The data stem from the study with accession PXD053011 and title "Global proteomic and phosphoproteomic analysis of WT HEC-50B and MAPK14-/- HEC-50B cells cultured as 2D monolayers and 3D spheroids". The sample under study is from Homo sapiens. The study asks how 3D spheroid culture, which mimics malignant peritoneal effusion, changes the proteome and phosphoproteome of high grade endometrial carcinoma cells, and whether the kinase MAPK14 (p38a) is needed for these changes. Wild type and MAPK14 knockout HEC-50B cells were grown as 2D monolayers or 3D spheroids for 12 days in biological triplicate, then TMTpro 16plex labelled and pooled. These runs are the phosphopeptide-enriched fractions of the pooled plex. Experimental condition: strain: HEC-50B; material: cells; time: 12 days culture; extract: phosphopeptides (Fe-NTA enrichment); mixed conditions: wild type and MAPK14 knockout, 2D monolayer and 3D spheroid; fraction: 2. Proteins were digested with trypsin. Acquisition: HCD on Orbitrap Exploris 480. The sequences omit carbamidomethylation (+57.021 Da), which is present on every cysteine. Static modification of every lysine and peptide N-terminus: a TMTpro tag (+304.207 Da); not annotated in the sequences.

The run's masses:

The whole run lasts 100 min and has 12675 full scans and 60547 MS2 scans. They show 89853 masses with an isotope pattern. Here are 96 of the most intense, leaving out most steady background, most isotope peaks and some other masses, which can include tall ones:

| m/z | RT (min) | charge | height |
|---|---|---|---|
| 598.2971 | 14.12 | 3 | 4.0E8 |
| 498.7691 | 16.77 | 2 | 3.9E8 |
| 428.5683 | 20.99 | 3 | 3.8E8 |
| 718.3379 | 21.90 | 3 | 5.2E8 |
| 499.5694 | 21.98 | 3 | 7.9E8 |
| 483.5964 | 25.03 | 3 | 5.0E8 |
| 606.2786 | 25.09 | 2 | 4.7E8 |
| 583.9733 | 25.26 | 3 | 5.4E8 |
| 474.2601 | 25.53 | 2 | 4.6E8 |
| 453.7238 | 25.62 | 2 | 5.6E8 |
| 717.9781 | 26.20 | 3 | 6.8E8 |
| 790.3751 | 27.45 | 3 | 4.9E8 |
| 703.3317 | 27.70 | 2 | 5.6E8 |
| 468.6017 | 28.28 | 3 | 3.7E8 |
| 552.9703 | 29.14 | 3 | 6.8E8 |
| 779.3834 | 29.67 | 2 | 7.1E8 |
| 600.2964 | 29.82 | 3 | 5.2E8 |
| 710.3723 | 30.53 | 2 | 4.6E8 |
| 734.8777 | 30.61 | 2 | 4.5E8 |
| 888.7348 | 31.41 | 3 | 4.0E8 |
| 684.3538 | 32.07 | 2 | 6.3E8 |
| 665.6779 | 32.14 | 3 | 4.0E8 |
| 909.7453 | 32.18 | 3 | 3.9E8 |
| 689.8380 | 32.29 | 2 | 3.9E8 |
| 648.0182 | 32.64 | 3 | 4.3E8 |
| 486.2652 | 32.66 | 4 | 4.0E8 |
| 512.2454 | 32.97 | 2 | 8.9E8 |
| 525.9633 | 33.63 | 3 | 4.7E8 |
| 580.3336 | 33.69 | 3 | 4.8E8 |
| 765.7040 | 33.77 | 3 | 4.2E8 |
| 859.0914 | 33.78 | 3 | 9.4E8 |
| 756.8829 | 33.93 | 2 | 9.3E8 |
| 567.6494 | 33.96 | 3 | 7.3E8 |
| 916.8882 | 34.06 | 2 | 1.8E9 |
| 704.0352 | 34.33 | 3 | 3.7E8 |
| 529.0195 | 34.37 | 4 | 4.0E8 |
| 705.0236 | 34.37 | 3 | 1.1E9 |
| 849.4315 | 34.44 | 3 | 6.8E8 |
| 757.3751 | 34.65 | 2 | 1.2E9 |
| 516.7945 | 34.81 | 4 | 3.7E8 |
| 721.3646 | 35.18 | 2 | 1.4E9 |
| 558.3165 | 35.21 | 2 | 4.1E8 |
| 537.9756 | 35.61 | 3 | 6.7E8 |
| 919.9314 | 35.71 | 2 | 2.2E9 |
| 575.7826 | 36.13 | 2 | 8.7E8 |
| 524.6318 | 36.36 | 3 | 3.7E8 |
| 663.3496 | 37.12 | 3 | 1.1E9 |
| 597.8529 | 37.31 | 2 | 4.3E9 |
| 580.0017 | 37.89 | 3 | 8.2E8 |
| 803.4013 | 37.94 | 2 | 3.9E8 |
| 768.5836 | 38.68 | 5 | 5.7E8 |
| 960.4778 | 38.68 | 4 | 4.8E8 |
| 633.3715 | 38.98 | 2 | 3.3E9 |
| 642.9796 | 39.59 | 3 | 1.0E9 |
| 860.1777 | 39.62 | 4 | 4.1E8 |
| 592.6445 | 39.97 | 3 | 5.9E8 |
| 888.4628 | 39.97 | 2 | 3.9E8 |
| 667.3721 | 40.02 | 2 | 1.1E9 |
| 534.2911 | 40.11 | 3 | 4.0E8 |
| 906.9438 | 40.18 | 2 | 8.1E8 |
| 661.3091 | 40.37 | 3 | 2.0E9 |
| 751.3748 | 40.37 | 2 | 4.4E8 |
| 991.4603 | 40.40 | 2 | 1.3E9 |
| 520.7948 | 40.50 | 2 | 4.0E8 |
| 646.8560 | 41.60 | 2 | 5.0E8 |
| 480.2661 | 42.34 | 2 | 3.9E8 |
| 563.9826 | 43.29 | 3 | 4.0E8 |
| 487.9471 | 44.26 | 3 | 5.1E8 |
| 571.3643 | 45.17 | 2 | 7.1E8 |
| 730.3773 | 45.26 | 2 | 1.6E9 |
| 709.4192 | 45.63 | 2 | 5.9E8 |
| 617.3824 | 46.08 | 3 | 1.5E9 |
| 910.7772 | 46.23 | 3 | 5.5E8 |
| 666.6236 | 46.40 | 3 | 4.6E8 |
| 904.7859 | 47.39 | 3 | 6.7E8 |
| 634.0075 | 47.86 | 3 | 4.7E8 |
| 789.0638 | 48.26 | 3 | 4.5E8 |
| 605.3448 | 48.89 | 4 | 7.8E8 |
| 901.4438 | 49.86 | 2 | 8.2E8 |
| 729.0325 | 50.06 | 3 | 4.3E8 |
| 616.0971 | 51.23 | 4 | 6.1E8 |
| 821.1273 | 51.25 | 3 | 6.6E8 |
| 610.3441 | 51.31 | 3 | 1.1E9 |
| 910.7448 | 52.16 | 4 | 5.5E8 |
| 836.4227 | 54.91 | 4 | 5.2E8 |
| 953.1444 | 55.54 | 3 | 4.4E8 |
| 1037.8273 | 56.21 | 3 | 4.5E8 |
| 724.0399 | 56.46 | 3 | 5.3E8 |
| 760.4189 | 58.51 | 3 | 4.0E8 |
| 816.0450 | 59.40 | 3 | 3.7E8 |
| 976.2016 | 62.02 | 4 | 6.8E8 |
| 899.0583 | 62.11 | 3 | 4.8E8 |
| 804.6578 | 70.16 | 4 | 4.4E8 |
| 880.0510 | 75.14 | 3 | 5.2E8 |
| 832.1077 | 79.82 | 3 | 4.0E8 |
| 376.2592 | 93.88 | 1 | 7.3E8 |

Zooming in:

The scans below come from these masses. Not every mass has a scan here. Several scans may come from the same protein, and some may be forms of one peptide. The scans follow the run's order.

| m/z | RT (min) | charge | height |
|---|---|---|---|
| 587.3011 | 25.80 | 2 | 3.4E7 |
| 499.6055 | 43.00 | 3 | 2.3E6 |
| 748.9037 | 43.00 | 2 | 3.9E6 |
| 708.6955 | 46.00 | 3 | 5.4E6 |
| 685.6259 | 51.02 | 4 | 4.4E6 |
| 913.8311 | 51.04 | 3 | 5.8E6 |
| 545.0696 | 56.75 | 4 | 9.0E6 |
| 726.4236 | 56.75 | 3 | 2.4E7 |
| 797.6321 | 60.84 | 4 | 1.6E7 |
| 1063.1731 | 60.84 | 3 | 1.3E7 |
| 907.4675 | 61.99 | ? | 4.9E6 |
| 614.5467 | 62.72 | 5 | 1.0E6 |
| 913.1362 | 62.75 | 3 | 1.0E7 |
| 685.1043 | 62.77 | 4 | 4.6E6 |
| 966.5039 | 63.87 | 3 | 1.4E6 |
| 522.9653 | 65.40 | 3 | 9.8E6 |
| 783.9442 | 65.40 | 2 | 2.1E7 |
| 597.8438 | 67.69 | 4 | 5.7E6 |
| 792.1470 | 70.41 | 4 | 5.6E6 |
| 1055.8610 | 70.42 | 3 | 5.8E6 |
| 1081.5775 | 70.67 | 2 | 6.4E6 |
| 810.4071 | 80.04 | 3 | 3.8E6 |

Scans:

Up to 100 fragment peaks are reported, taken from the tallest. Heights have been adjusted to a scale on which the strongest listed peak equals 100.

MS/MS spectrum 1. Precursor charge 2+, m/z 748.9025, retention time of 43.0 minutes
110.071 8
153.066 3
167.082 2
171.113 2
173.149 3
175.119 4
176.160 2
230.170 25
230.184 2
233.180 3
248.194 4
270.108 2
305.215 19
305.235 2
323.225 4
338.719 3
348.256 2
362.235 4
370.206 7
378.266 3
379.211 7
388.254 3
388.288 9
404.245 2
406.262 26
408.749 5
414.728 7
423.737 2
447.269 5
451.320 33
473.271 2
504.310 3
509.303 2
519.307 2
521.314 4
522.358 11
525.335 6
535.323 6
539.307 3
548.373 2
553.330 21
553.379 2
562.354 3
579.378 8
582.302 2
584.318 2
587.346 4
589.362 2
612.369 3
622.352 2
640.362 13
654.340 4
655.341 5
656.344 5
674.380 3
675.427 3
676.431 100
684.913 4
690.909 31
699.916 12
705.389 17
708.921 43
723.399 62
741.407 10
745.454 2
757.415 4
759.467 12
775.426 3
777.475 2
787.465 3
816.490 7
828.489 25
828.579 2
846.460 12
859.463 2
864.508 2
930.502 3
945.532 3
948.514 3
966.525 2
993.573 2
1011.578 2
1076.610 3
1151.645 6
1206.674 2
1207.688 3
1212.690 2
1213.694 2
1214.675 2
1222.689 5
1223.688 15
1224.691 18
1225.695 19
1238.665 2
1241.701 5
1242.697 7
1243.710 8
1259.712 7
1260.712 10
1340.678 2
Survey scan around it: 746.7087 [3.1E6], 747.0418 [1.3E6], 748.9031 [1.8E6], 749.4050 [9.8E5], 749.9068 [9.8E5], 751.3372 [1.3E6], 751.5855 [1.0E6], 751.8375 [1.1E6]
What each peak is:
305.215 → intact tag
338.719 → y4++
378.266 → a1
406.262 → b1
451.320 → y1
522.358 → y2
525.335 → a2
535.323 → b2-H2O
553.330 → b2
562.354 → y3-NH3
579.378 → y3
612.369 → a3
622.352 → b3-H2O
640.362 → b3
676.431 → y4
699.916 → parent-H3PO4++
723.399 → b4-H3PO4
759.467 → y5-H3PO4
948.514 → b7-H3PO4
993.573 → y7-H3PO4
Leading candidate: TFST[Phospho]PGAK, probability 98%

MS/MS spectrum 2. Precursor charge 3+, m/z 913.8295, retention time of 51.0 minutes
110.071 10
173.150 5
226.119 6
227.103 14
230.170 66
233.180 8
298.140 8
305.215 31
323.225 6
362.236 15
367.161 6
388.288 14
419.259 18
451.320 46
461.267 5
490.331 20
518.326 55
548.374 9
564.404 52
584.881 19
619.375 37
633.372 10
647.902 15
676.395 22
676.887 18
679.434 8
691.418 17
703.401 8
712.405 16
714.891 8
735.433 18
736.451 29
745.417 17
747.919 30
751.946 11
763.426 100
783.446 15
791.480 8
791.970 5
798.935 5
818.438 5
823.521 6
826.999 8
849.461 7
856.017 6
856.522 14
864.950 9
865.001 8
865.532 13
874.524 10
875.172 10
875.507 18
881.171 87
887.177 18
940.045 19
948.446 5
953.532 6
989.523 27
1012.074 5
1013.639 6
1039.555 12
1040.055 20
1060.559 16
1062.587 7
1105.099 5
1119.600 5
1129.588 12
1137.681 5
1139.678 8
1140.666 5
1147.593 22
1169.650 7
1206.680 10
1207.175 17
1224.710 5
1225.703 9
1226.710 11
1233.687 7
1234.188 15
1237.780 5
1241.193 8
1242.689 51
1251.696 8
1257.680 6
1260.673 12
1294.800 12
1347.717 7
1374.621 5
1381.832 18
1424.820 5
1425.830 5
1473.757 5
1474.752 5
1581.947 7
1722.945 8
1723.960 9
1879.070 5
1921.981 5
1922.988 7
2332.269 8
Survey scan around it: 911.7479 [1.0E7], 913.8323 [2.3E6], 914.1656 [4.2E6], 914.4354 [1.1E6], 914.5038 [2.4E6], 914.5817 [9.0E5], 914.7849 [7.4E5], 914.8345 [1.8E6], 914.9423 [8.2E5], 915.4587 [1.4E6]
What each peak is:
227.103 → internal-PE
298.140 → internal-PEA
305.215 → intact tag
362.236 → b1
419.259 → b2
451.320 → y1
490.331 → a3
518.326 → b3
564.404 → y2
584.881 → y5++
619.375 → b4
647.902 → y7-H3PO4++
676.395 → b5
679.434 → y3
691.418 → y8-H3PO4++
735.433 → a6
736.451 → y4
745.417 → b6-H2O
763.426 → b6
791.480 → y10-H3PO4++
826.999 → y11-H3PO4++
881.171 → parent-H3PO4+++
940.045 → y13-H3PO4++
953.532 → b15-H3PO4++
989.523 → b8
1012.074 → y15-H3PO4++
1039.555 → b17-H3PO4++
1040.055 → b17-H3PO4++ isotope
1060.559 → b9
1062.587 → y16-H3PO4++
1119.600 → a10
1129.588 → b10-H2O
1147.593 → b10
1237.780 → y6-H3PO4
1260.673 → b11
1294.800 → y7-H3PO4
1347.717 → b12
1381.832 → y8-H3PO4
1473.757 → b14-H3PO4
1474.752 → b14-H3PO4 isotope
1581.947 → y10-H3PO4
1879.070 → y13-H3PO4
Leading candidate: GGVTGSPEASISGS[Phospho]KGDLK, probability 99%

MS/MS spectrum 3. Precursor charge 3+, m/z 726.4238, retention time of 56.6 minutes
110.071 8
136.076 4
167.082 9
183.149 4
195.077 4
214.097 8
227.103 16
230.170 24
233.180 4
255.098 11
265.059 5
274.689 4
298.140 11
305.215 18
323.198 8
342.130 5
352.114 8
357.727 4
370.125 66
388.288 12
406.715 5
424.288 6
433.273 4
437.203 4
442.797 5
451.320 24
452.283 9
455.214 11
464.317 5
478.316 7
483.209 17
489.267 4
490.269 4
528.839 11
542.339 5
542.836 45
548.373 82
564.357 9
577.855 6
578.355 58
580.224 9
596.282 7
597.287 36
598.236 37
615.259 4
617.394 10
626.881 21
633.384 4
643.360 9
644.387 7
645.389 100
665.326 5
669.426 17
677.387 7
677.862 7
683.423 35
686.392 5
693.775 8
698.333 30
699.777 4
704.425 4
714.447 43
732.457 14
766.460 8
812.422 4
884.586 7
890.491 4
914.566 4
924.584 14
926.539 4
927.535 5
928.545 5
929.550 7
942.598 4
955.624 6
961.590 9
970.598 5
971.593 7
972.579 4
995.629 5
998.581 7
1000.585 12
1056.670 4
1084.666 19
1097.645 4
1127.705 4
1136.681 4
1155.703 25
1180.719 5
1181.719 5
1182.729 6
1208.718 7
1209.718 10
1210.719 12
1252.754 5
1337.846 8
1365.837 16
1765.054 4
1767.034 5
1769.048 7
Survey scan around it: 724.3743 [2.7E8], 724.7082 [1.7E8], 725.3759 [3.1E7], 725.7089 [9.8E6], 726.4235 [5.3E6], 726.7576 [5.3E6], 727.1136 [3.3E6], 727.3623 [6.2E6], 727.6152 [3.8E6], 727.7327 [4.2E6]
What each peak is:
265.059 → internal-PS[Phospho]
274.689 → y2++
298.140 → internal-EAP
305.215 → intact tag
357.727 → y4-H3PO4++
406.715 → y4++
424.288 → a1
442.797 → b2++
451.320 → y1
452.283 → b1
478.316 → b3++
542.836 → b4++
548.373 → y2
578.355 → b5++
617.394 → y3-H3PO4
626.881 → b6++
683.423 → b7++
704.425 → internal-KAEA
714.447 → y4-H3PO4
766.460 → b9-H3PO4++
812.422 → y4
884.586 → b2
924.584 → y6-H3PO4
955.624 → b3
995.629 → y7-H3PO4
1056.670 → a4
1084.666 → b4
1127.705 → a5
1155.703 → b5
1252.754 → b6
1337.846 → a7
1365.837 → b7
Leading candidate: FKAEAPLPS[Phospho]PK, probability 99%

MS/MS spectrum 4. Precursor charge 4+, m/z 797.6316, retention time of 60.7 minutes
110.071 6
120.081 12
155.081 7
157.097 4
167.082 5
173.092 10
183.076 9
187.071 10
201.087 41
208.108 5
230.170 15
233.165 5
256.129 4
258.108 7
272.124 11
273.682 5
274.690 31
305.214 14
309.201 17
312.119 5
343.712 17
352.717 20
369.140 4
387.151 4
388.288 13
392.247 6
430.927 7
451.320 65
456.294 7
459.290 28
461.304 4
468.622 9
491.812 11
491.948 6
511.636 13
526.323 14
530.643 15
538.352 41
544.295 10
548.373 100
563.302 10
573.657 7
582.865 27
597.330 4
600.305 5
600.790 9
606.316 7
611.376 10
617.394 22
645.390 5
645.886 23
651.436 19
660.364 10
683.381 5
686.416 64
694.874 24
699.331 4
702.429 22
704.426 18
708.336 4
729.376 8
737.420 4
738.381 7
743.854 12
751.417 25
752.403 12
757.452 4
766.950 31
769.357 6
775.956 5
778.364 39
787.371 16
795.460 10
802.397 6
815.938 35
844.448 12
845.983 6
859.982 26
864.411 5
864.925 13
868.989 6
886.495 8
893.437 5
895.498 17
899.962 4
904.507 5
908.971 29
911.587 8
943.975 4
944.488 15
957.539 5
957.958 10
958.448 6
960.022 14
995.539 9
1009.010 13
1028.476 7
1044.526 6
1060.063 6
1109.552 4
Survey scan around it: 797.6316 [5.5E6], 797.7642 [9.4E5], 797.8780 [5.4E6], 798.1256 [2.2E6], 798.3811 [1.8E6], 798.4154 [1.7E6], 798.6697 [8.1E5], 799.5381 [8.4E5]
What each peak is:
173.092 → internal-EA-CO
183.076 → internal-EA-H2O
187.071 → internal-EG
201.087 → internal-EA
258.108 → internal-GEA
272.124 → internal-AEA
274.690 → y2++
305.214 → intact tag
309.201 → y3-H3PO4++
352.717 → y4-H3PO4++
387.151 → internal-EGEA
392.247 → b1
451.320 → y1
456.294 → b3++
491.812 → b4++
526.323 → b5-H3PO4++
548.373 → y2
582.865 → b6-H3PO4++
611.376 → b7-H3PO4++
617.394 → y3-H3PO4
660.364 → b7++
694.874 → b8-H3PO4++
704.426 → y4-H3PO4
751.417 → b9-H3PO4++
802.397 → y4
815.938 → b10-H3PO4++
844.448 → b11-H3PO4++
864.925 → b10++
893.437 → b11++
904.507 → y6-H3PO4
908.971 → b12-H3PO4++
911.587 → b3
944.488 → b13-H3PO4++
957.958 → b12++
1009.010 → b14-H3PO4++
1044.526 → b15-H3PO4++
Leading candidate: SSKAS[Phospho]LGS[Phospho]LEGEAEAEASS[Phospho]PK, probability 98%

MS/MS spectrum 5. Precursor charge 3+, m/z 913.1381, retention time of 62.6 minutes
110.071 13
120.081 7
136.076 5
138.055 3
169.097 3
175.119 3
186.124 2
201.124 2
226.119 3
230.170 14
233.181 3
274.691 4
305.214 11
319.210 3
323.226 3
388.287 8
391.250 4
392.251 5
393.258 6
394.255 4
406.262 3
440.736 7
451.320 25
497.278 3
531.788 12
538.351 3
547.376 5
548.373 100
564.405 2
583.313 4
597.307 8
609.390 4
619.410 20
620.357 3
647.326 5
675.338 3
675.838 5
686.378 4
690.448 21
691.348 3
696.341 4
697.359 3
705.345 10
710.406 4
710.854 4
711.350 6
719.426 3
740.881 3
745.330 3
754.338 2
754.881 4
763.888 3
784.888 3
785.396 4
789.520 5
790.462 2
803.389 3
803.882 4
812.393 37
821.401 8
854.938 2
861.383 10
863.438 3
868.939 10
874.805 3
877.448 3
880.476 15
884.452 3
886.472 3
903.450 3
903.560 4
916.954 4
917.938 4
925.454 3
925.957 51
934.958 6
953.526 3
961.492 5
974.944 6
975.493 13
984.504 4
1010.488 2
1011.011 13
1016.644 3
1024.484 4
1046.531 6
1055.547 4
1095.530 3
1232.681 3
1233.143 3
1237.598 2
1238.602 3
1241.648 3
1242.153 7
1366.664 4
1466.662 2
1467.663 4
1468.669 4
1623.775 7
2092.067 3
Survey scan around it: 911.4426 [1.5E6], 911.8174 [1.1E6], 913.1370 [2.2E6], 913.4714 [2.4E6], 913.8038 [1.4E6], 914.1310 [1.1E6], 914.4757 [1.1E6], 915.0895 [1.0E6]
What each peak is:
169.097 → internal-AP
274.691 → y2++
305.214 → intact tag
406.262 → b1
440.736 → b5++
451.320 → y1
497.278 → b6++
531.788 → b7-H3PO4++
548.373 → y2
597.307 → b8-H3PO4++
619.410 → y3
690.448 → y4
705.345 → b10-H3PO4++
745.330 → b10-H2O++
754.338 → b10++
754.881 → b11-H3PO4++
789.520 → y5
812.393 → b12-H3PO4++
861.383 → b12++
863.438 → b5-NH3
868.939 → b13-H3PO4++
903.560 → y6
925.957 → b14-H3PO4++
974.944 → b14++
975.493 → b15-H3PO4++
1011.011 → b16-H3PO4++
1016.644 → y7
1024.484 → b15++
1046.531 → b17-H3PO4++
1623.775 → b12-H3PO4
2092.067 → b17-H3PO4
Leading candidate: TGTCRIS[Phospho]MSEVDLNVAAPK, probability 99%

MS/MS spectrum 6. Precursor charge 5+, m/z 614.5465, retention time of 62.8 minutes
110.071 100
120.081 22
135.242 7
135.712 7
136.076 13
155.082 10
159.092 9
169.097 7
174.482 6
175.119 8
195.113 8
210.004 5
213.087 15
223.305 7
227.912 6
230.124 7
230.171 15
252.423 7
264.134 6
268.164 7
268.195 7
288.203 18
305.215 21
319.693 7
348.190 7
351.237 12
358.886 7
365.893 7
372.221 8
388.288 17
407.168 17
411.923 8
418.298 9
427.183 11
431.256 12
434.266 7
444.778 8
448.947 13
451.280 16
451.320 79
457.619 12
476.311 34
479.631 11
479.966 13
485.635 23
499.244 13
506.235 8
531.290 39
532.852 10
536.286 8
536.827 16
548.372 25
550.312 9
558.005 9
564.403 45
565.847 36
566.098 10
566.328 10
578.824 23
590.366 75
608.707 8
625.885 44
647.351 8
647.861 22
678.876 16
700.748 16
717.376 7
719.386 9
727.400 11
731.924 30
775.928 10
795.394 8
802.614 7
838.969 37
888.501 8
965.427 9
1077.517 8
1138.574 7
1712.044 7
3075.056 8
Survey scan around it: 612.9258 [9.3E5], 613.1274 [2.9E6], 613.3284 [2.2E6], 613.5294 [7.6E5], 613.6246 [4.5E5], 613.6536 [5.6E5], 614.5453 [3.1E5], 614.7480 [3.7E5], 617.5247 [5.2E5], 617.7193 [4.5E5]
What each peak is:
110.071 → imm H
155.082 → internal-GP
159.092 → imm W
169.097 → internal-AP
213.087 → internal-PD
305.215 → intact tag
351.237 → y3++
407.168 → internal-HGPD
427.183 → internal-PDVD
451.320 → y1
476.311 → b3++
532.852 → b4++
536.286 → y11+++
550.312 → y6++
564.403 → y2
578.824 → y7++
590.366 → b5++
625.885 → b6++
647.351 → y8++
731.924 → b8++
838.969 → b10++
888.501 → b11++
Leading candidate: KVDIDAPDVDVHGPDWHLK, probability 99%

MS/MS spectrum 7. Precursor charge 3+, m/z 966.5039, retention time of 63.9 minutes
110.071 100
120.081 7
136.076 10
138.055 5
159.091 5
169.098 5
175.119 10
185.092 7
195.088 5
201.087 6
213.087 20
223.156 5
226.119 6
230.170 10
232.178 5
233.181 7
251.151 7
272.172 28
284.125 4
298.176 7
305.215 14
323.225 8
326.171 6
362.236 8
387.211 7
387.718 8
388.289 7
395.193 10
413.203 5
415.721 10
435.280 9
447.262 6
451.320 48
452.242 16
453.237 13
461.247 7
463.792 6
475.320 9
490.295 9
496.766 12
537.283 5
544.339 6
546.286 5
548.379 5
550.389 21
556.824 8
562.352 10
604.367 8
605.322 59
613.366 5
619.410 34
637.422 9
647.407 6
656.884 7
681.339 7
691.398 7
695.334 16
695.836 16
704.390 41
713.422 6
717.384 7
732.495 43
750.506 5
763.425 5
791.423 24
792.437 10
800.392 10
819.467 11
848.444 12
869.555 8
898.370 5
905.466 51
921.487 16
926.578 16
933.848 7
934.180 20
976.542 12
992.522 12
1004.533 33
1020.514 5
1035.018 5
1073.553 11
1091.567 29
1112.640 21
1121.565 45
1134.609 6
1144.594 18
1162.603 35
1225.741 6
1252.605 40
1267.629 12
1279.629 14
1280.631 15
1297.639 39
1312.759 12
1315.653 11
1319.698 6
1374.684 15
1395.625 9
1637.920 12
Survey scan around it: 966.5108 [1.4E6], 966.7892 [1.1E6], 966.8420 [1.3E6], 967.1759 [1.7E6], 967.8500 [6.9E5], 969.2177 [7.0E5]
What each peak is:
110.071 → imm H
169.098 → internal-AP
185.092 → internal-PD-CO
195.088 → internal-GH
213.087 → internal-PD
223.156 → internal-HL-CO
251.151 → internal-HL
284.125 → internal-APD
305.215 → intact tag
326.171 → internal-PDI
362.236 → b1
413.203 → internal-PDIS
435.280 → y5-H3PO4++
451.320 → y1
463.792 → y6-H3PO4++
490.295 → b3
550.389 → y2
556.824 → y8-H3PO4++
605.322 → b4
613.366 → y9-H3PO4++
619.410 → y3-H3PO4
656.884 → y10-H3PO4++
704.390 → b5
713.422 → y11-H3PO4++
717.384 → y3
732.495 → y4-H3PO4
763.425 → a6
791.423 → b6
819.467 → y13-H3PO4++
848.444 → b7
869.555 → y5-H3PO4
905.466 → b8
926.578 → y6-H3PO4
933.848 → parent-H3PO4+++
934.180 → parent-H3PO4+++ isotope
976.542 → y17-H3PO4++
1004.533 → b9
1073.553 → b10-H2O
1091.567 → b10
1112.640 → y8-H3PO4
1134.609 → a11
1144.594 → b11-H2O
1162.603 → b11
1312.759 → y10-H3PO4
1374.684 → b13
1637.920 → y13-H3PO4
Leading candidate: GGADVSGGVSAPDISLGEGHLS[Phospho]VK, probability 99%

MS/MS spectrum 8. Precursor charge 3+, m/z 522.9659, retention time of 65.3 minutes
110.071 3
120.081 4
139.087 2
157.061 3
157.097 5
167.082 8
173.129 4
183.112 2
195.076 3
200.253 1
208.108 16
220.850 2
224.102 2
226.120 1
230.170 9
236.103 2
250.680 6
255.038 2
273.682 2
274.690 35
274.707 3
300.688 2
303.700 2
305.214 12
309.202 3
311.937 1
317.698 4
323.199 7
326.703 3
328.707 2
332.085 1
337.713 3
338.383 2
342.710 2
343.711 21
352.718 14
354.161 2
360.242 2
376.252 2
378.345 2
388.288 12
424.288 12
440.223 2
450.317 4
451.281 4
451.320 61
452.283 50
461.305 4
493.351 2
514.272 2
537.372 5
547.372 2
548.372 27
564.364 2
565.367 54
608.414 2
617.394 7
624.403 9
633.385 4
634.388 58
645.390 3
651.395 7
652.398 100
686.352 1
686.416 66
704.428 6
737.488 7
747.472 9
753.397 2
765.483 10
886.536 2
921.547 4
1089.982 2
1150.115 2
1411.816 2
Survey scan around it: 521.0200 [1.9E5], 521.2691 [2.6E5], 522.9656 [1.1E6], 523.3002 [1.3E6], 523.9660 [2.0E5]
What each peak is:
120.081 → imm F
255.038 → internal-SS[Phospho]
274.690 → y2++
305.214 → intact tag
309.202 → y3-H3PO4++
352.718 → y4-H3PO4++
424.288 → a1
451.320 → y1
452.283 → b1
537.372 → a2
548.372 → y2
565.367 → b2
617.394 → y3-H3PO4
624.403 → a3
634.388 → b3-H2O
652.398 → b3
704.428 → y4-H3PO4
737.488 → a4
747.472 → b4-H2O
765.483 → b4
Leading candidate: FLSISS[Phospho]PK, probability 98%

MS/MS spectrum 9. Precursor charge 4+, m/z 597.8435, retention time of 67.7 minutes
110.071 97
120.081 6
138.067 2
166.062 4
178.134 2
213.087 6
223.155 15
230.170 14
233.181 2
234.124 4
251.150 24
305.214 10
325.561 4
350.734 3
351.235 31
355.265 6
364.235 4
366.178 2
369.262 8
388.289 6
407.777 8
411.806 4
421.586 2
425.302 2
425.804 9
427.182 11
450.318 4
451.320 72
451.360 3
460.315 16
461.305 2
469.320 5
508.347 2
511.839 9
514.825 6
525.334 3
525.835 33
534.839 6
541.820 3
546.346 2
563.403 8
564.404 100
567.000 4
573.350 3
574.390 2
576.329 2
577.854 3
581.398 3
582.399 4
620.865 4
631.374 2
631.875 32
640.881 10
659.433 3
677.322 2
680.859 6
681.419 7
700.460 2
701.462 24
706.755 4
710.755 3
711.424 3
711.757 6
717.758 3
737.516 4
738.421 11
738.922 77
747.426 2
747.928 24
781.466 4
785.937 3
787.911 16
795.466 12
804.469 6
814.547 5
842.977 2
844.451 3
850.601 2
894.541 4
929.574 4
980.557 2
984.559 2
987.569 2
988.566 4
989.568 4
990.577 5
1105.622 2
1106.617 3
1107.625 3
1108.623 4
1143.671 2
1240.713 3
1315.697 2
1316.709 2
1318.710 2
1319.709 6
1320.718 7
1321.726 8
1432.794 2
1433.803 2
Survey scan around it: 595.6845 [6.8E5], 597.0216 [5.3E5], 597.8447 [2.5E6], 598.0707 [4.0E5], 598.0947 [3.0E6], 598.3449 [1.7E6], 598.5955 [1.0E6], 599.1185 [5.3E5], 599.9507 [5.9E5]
What each peak is:
110.071 → imm H
213.087 → internal-PD
223.155 → internal-LH-CO
251.150 → internal-LH
305.214 → intact tag
351.235 → y3++
364.235 → internal-LHL
366.178 → internal-DLH
369.262 → b1++
407.777 → y4++
425.804 → b2++
427.182 → internal-PDVD
451.320 → y1
460.315 → b3-H3PO4++
514.825 → y6++
525.835 → b4-H3PO4++
564.404 → y2
573.350 → parent-H3PO4++++
620.865 → y8++
631.875 → b6-H3PO4++
677.322 → internal-PDVDLH
680.859 → b6++
701.462 → y3
737.516 → b1
738.922 → b8-H3PO4++
787.911 → b8++
795.466 → b9-H3PO4++
814.547 → y4
844.451 → b9++
850.601 → b2
929.574 → y5
1143.671 → y7
1240.713 → y8
Leading candidate: KIS[Phospho]MPDVDLHLK, probability 99%

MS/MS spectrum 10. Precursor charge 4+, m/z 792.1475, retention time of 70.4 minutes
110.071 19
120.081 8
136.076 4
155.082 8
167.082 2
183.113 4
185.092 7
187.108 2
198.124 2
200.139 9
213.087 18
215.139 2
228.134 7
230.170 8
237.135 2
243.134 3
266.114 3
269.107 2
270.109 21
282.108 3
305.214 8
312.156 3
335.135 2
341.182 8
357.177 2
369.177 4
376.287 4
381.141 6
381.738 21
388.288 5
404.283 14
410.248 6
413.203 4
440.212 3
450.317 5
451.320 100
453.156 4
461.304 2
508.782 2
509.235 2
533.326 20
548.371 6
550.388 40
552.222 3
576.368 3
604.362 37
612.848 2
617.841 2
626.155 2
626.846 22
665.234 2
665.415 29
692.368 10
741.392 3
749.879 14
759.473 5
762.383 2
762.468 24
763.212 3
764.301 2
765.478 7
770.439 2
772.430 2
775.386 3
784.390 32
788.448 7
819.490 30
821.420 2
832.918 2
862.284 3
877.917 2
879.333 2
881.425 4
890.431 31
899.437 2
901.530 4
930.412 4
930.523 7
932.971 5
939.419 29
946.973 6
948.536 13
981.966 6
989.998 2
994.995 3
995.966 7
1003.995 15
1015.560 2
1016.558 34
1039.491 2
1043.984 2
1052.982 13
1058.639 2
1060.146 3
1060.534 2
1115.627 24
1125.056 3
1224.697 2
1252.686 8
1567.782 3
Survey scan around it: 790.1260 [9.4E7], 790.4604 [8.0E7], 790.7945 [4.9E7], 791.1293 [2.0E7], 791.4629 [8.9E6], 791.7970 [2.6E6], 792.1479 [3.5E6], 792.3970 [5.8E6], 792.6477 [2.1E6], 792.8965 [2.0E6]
What each peak is:
110.071 → imm H
155.082 → internal-GP
167.082 → internal-PS-H2O
185.092 → internal-PS
200.139 → internal-IN-CO
213.087 → internal-PD
215.139 → internal-IE-CO
228.134 → internal-IN
237.135 → internal-VH
243.134 → internal-IE
269.107 → internal-HM
270.109 → internal-GPD
305.214 → intact tag
312.156 → internal-PDV
357.177 → internal-NIE
369.177 → internal-GPDV
376.287 → a1
381.738 → y4++
404.283 → b1
410.248 → y5++
413.203 → internal-PSLD
440.212 → internal-PDIN
451.320 → y1
533.326 → b2
550.388 → y2
576.368 → a3
604.362 → b3
617.841 → b9-H2O++
626.846 → b9++
665.415 → y3
692.368 → b10++
749.879 → b11++
762.468 → y4
770.439 → b5-H2O
784.390 → b12-H3PO4++
788.448 → b5
819.490 → y5
832.918 → b13-H3PO4++
890.431 → b14-H3PO4++
901.530 → b6
930.412 → b14-H2O++
930.523 → y6-H2O
939.419 → b14++
946.973 → b15-H3PO4++
948.536 → y6
995.966 → b15++
1003.995 → b16-H3PO4++
1016.558 → b7
1043.984 → b16-H2O++
1052.982 → b16++
1060.534 → b17-H3PO4++
1115.627 → b8
1125.056 → b18-H3PO4++
1224.697 → a9
1252.686 → b9
1567.782 → b12-H3PO4
Leading candidate: VEAPSLDVHMDS[Phospho]PDINIEGPDVK, probability 99%

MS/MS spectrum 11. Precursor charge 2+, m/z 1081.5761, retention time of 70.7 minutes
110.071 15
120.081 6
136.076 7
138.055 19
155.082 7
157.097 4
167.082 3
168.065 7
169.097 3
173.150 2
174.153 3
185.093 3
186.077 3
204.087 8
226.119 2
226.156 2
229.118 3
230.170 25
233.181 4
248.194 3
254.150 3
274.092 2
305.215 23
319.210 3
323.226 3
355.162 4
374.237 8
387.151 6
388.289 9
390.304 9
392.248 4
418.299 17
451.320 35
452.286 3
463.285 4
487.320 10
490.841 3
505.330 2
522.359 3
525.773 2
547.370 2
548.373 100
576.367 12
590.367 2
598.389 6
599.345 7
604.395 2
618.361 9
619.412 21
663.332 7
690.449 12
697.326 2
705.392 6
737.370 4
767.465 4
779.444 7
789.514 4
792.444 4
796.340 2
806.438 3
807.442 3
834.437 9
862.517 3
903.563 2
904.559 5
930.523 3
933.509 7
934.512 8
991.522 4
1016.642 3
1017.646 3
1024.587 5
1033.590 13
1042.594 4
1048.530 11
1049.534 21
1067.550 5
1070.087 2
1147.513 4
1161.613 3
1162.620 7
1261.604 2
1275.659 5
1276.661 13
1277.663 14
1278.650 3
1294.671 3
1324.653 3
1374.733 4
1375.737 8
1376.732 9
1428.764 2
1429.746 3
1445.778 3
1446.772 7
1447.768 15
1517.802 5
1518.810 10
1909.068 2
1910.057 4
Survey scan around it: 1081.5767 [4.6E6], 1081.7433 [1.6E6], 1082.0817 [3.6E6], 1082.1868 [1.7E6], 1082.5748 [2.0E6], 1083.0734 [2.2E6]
Relative to scan 5, this peptide measures about 575.25 Da lighter. Recurring here: scan 5's y1, y2, y3, y4, y5, y6 and y7.
What each peak is:
305.215 → intact tag
390.304 → a1
418.299 → b1
451.320 → y1
487.320 → b2-H2O
505.330 → b2
548.373 → y2
618.361 → b3-H2O
619.412 → y3
690.449 → y4
705.392 → b4-H3PO4
789.514 → y5
834.437 → b5-H3PO4
903.563 → y6
933.509 → b6-H3PO4
1016.642 → y7
1017.646 → y7 isotope
1048.530 → b7-H3PO4
1161.613 → b8-H3PO4
1275.659 → b9-H3PO4
1374.733 → b10-H3PO4
1445.778 → b11-H3PO4
Leading candidate: ISMS[Phospho]EVDLNVAAPK, probability 80%; IS[Phospho]MSEVDLNVAAPK, probability 15%

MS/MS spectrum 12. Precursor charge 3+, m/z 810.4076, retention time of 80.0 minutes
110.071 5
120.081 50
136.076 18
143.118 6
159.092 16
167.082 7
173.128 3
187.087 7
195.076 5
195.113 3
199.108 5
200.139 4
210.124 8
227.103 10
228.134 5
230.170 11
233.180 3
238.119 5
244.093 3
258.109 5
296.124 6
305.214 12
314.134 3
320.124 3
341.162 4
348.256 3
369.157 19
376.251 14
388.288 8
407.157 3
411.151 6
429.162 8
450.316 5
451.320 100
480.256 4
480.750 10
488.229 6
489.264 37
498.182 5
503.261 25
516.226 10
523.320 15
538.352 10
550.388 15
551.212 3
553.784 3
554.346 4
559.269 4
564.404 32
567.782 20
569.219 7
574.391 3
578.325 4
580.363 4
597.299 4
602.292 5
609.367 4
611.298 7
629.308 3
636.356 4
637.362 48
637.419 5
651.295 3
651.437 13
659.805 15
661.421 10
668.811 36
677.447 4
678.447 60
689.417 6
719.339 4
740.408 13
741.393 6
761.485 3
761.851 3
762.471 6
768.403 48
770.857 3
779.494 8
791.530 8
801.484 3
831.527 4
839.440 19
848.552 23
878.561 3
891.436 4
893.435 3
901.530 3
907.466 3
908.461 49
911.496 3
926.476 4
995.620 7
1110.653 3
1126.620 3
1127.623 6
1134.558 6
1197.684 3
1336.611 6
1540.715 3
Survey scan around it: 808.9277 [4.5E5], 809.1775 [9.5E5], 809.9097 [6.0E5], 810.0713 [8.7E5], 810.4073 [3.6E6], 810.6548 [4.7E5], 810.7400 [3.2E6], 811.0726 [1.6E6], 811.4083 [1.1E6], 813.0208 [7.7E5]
What each peak is:
120.081 → imm F
199.108 → internal-PE-CO
200.139 → internal-IN-CO
227.103 → internal-PE
228.134 → internal-IN
296.124 → internal-PES-H2O
305.214 → intact tag
314.134 → internal-PES
320.124 → internal-DFG
348.256 → a1
376.251 → b1
407.157 → internal-SDFG
429.162 → internal-PESD
451.320 → y1
523.320 → b2
564.404 → y2
609.367 → a3
637.362 → b3
661.421 → y3-NH3
678.447 → y3
740.408 → a4
768.403 → b4
791.530 → y4
831.527 → y5-NH3
839.440 → b5
848.552 → y5
908.461 → b6-H3PO4
995.620 → y6
1110.653 → y7
1134.558 → b8-H3PO4
1197.684 → y8
1336.611 → b10-H3PO4
1540.715 → b12-H3PO4
Leading candidate: AFNMAS[Phospho]PESDFGINLK, probability 99%

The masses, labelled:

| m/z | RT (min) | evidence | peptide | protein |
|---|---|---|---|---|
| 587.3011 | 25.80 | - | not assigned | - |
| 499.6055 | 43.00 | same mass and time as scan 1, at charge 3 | TFST[Phospho]PGAK | AHNAK |
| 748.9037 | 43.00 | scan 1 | TFST[Phospho]PGAK | AHNAK |
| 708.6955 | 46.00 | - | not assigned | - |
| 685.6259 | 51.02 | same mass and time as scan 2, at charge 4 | GGVTGSPEASISGS[Phospho]KGDLK | AHNAK |
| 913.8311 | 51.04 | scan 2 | GGVTGSPEASISGS[Phospho]KGDLK | AHNAK |
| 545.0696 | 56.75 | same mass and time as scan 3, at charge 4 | FKAEAPLPS[Phospho]PK | AHNAK |
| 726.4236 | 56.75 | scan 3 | FKAEAPLPS[Phospho]PK | AHNAK |
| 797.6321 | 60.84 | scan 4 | SSKAS[Phospho]LGS[Phospho]LEGEAEAEASS[Phospho]PK | AHNAK |
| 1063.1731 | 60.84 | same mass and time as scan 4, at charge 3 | SSKAS[Phospho]LGS[Phospho]LEGEAEAEASS[Phospho]PK | AHNAK |
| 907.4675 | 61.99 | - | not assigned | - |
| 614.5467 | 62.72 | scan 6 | KVDIDAPDVDVHGPDWHLK | AHNAK |
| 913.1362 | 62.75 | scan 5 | TGTCRIS[Phospho]MSEVDLNVAAPK | AHNAK |
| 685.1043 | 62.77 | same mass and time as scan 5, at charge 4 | TGTCRIS[Phospho]MSEVDLNVAAPK | AHNAK |
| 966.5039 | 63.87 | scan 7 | GGADVSGGVSAPDISLGEGHLS[Phospho]VK | AHNAK |
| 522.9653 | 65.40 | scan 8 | FLSISS[Phospho]PK | AHNAK |
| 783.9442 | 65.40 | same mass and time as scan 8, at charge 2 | FLSISS[Phospho]PK | AHNAK |
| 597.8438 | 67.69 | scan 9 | KIS[Phospho]MPDVDLHLK | AHNAK |
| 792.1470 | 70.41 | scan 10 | VEAPSLDVHMDS[Phospho]PDINIEGPDVK | AHNAK |
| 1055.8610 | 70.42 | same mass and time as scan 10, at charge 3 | VEAPSLDVHMDS[Phospho]PDINIEGPDVK | AHNAK |
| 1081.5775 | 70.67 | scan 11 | ISMS[Phospho]EVDLNVAAPK (site uncertain) | AHNAK |
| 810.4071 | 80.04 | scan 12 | AFNMAS[Phospho]PESDFGINLK | AHNAK |

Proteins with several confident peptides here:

- Scans 1, 2, 3, 4, 5, 6, 7, 8, 9, 10, 11 and 12: 12 peptides of Neuroblast differentiation-associated protein AHNAK (AHNAK, Q09666). These scans cover residues 564-582, 635-642, 730-748, 817-828, 3407-3414, 4949-4971, 5102-5112, 5547-5562, 5568-5591 and 5726-5765 of its 5890 residues.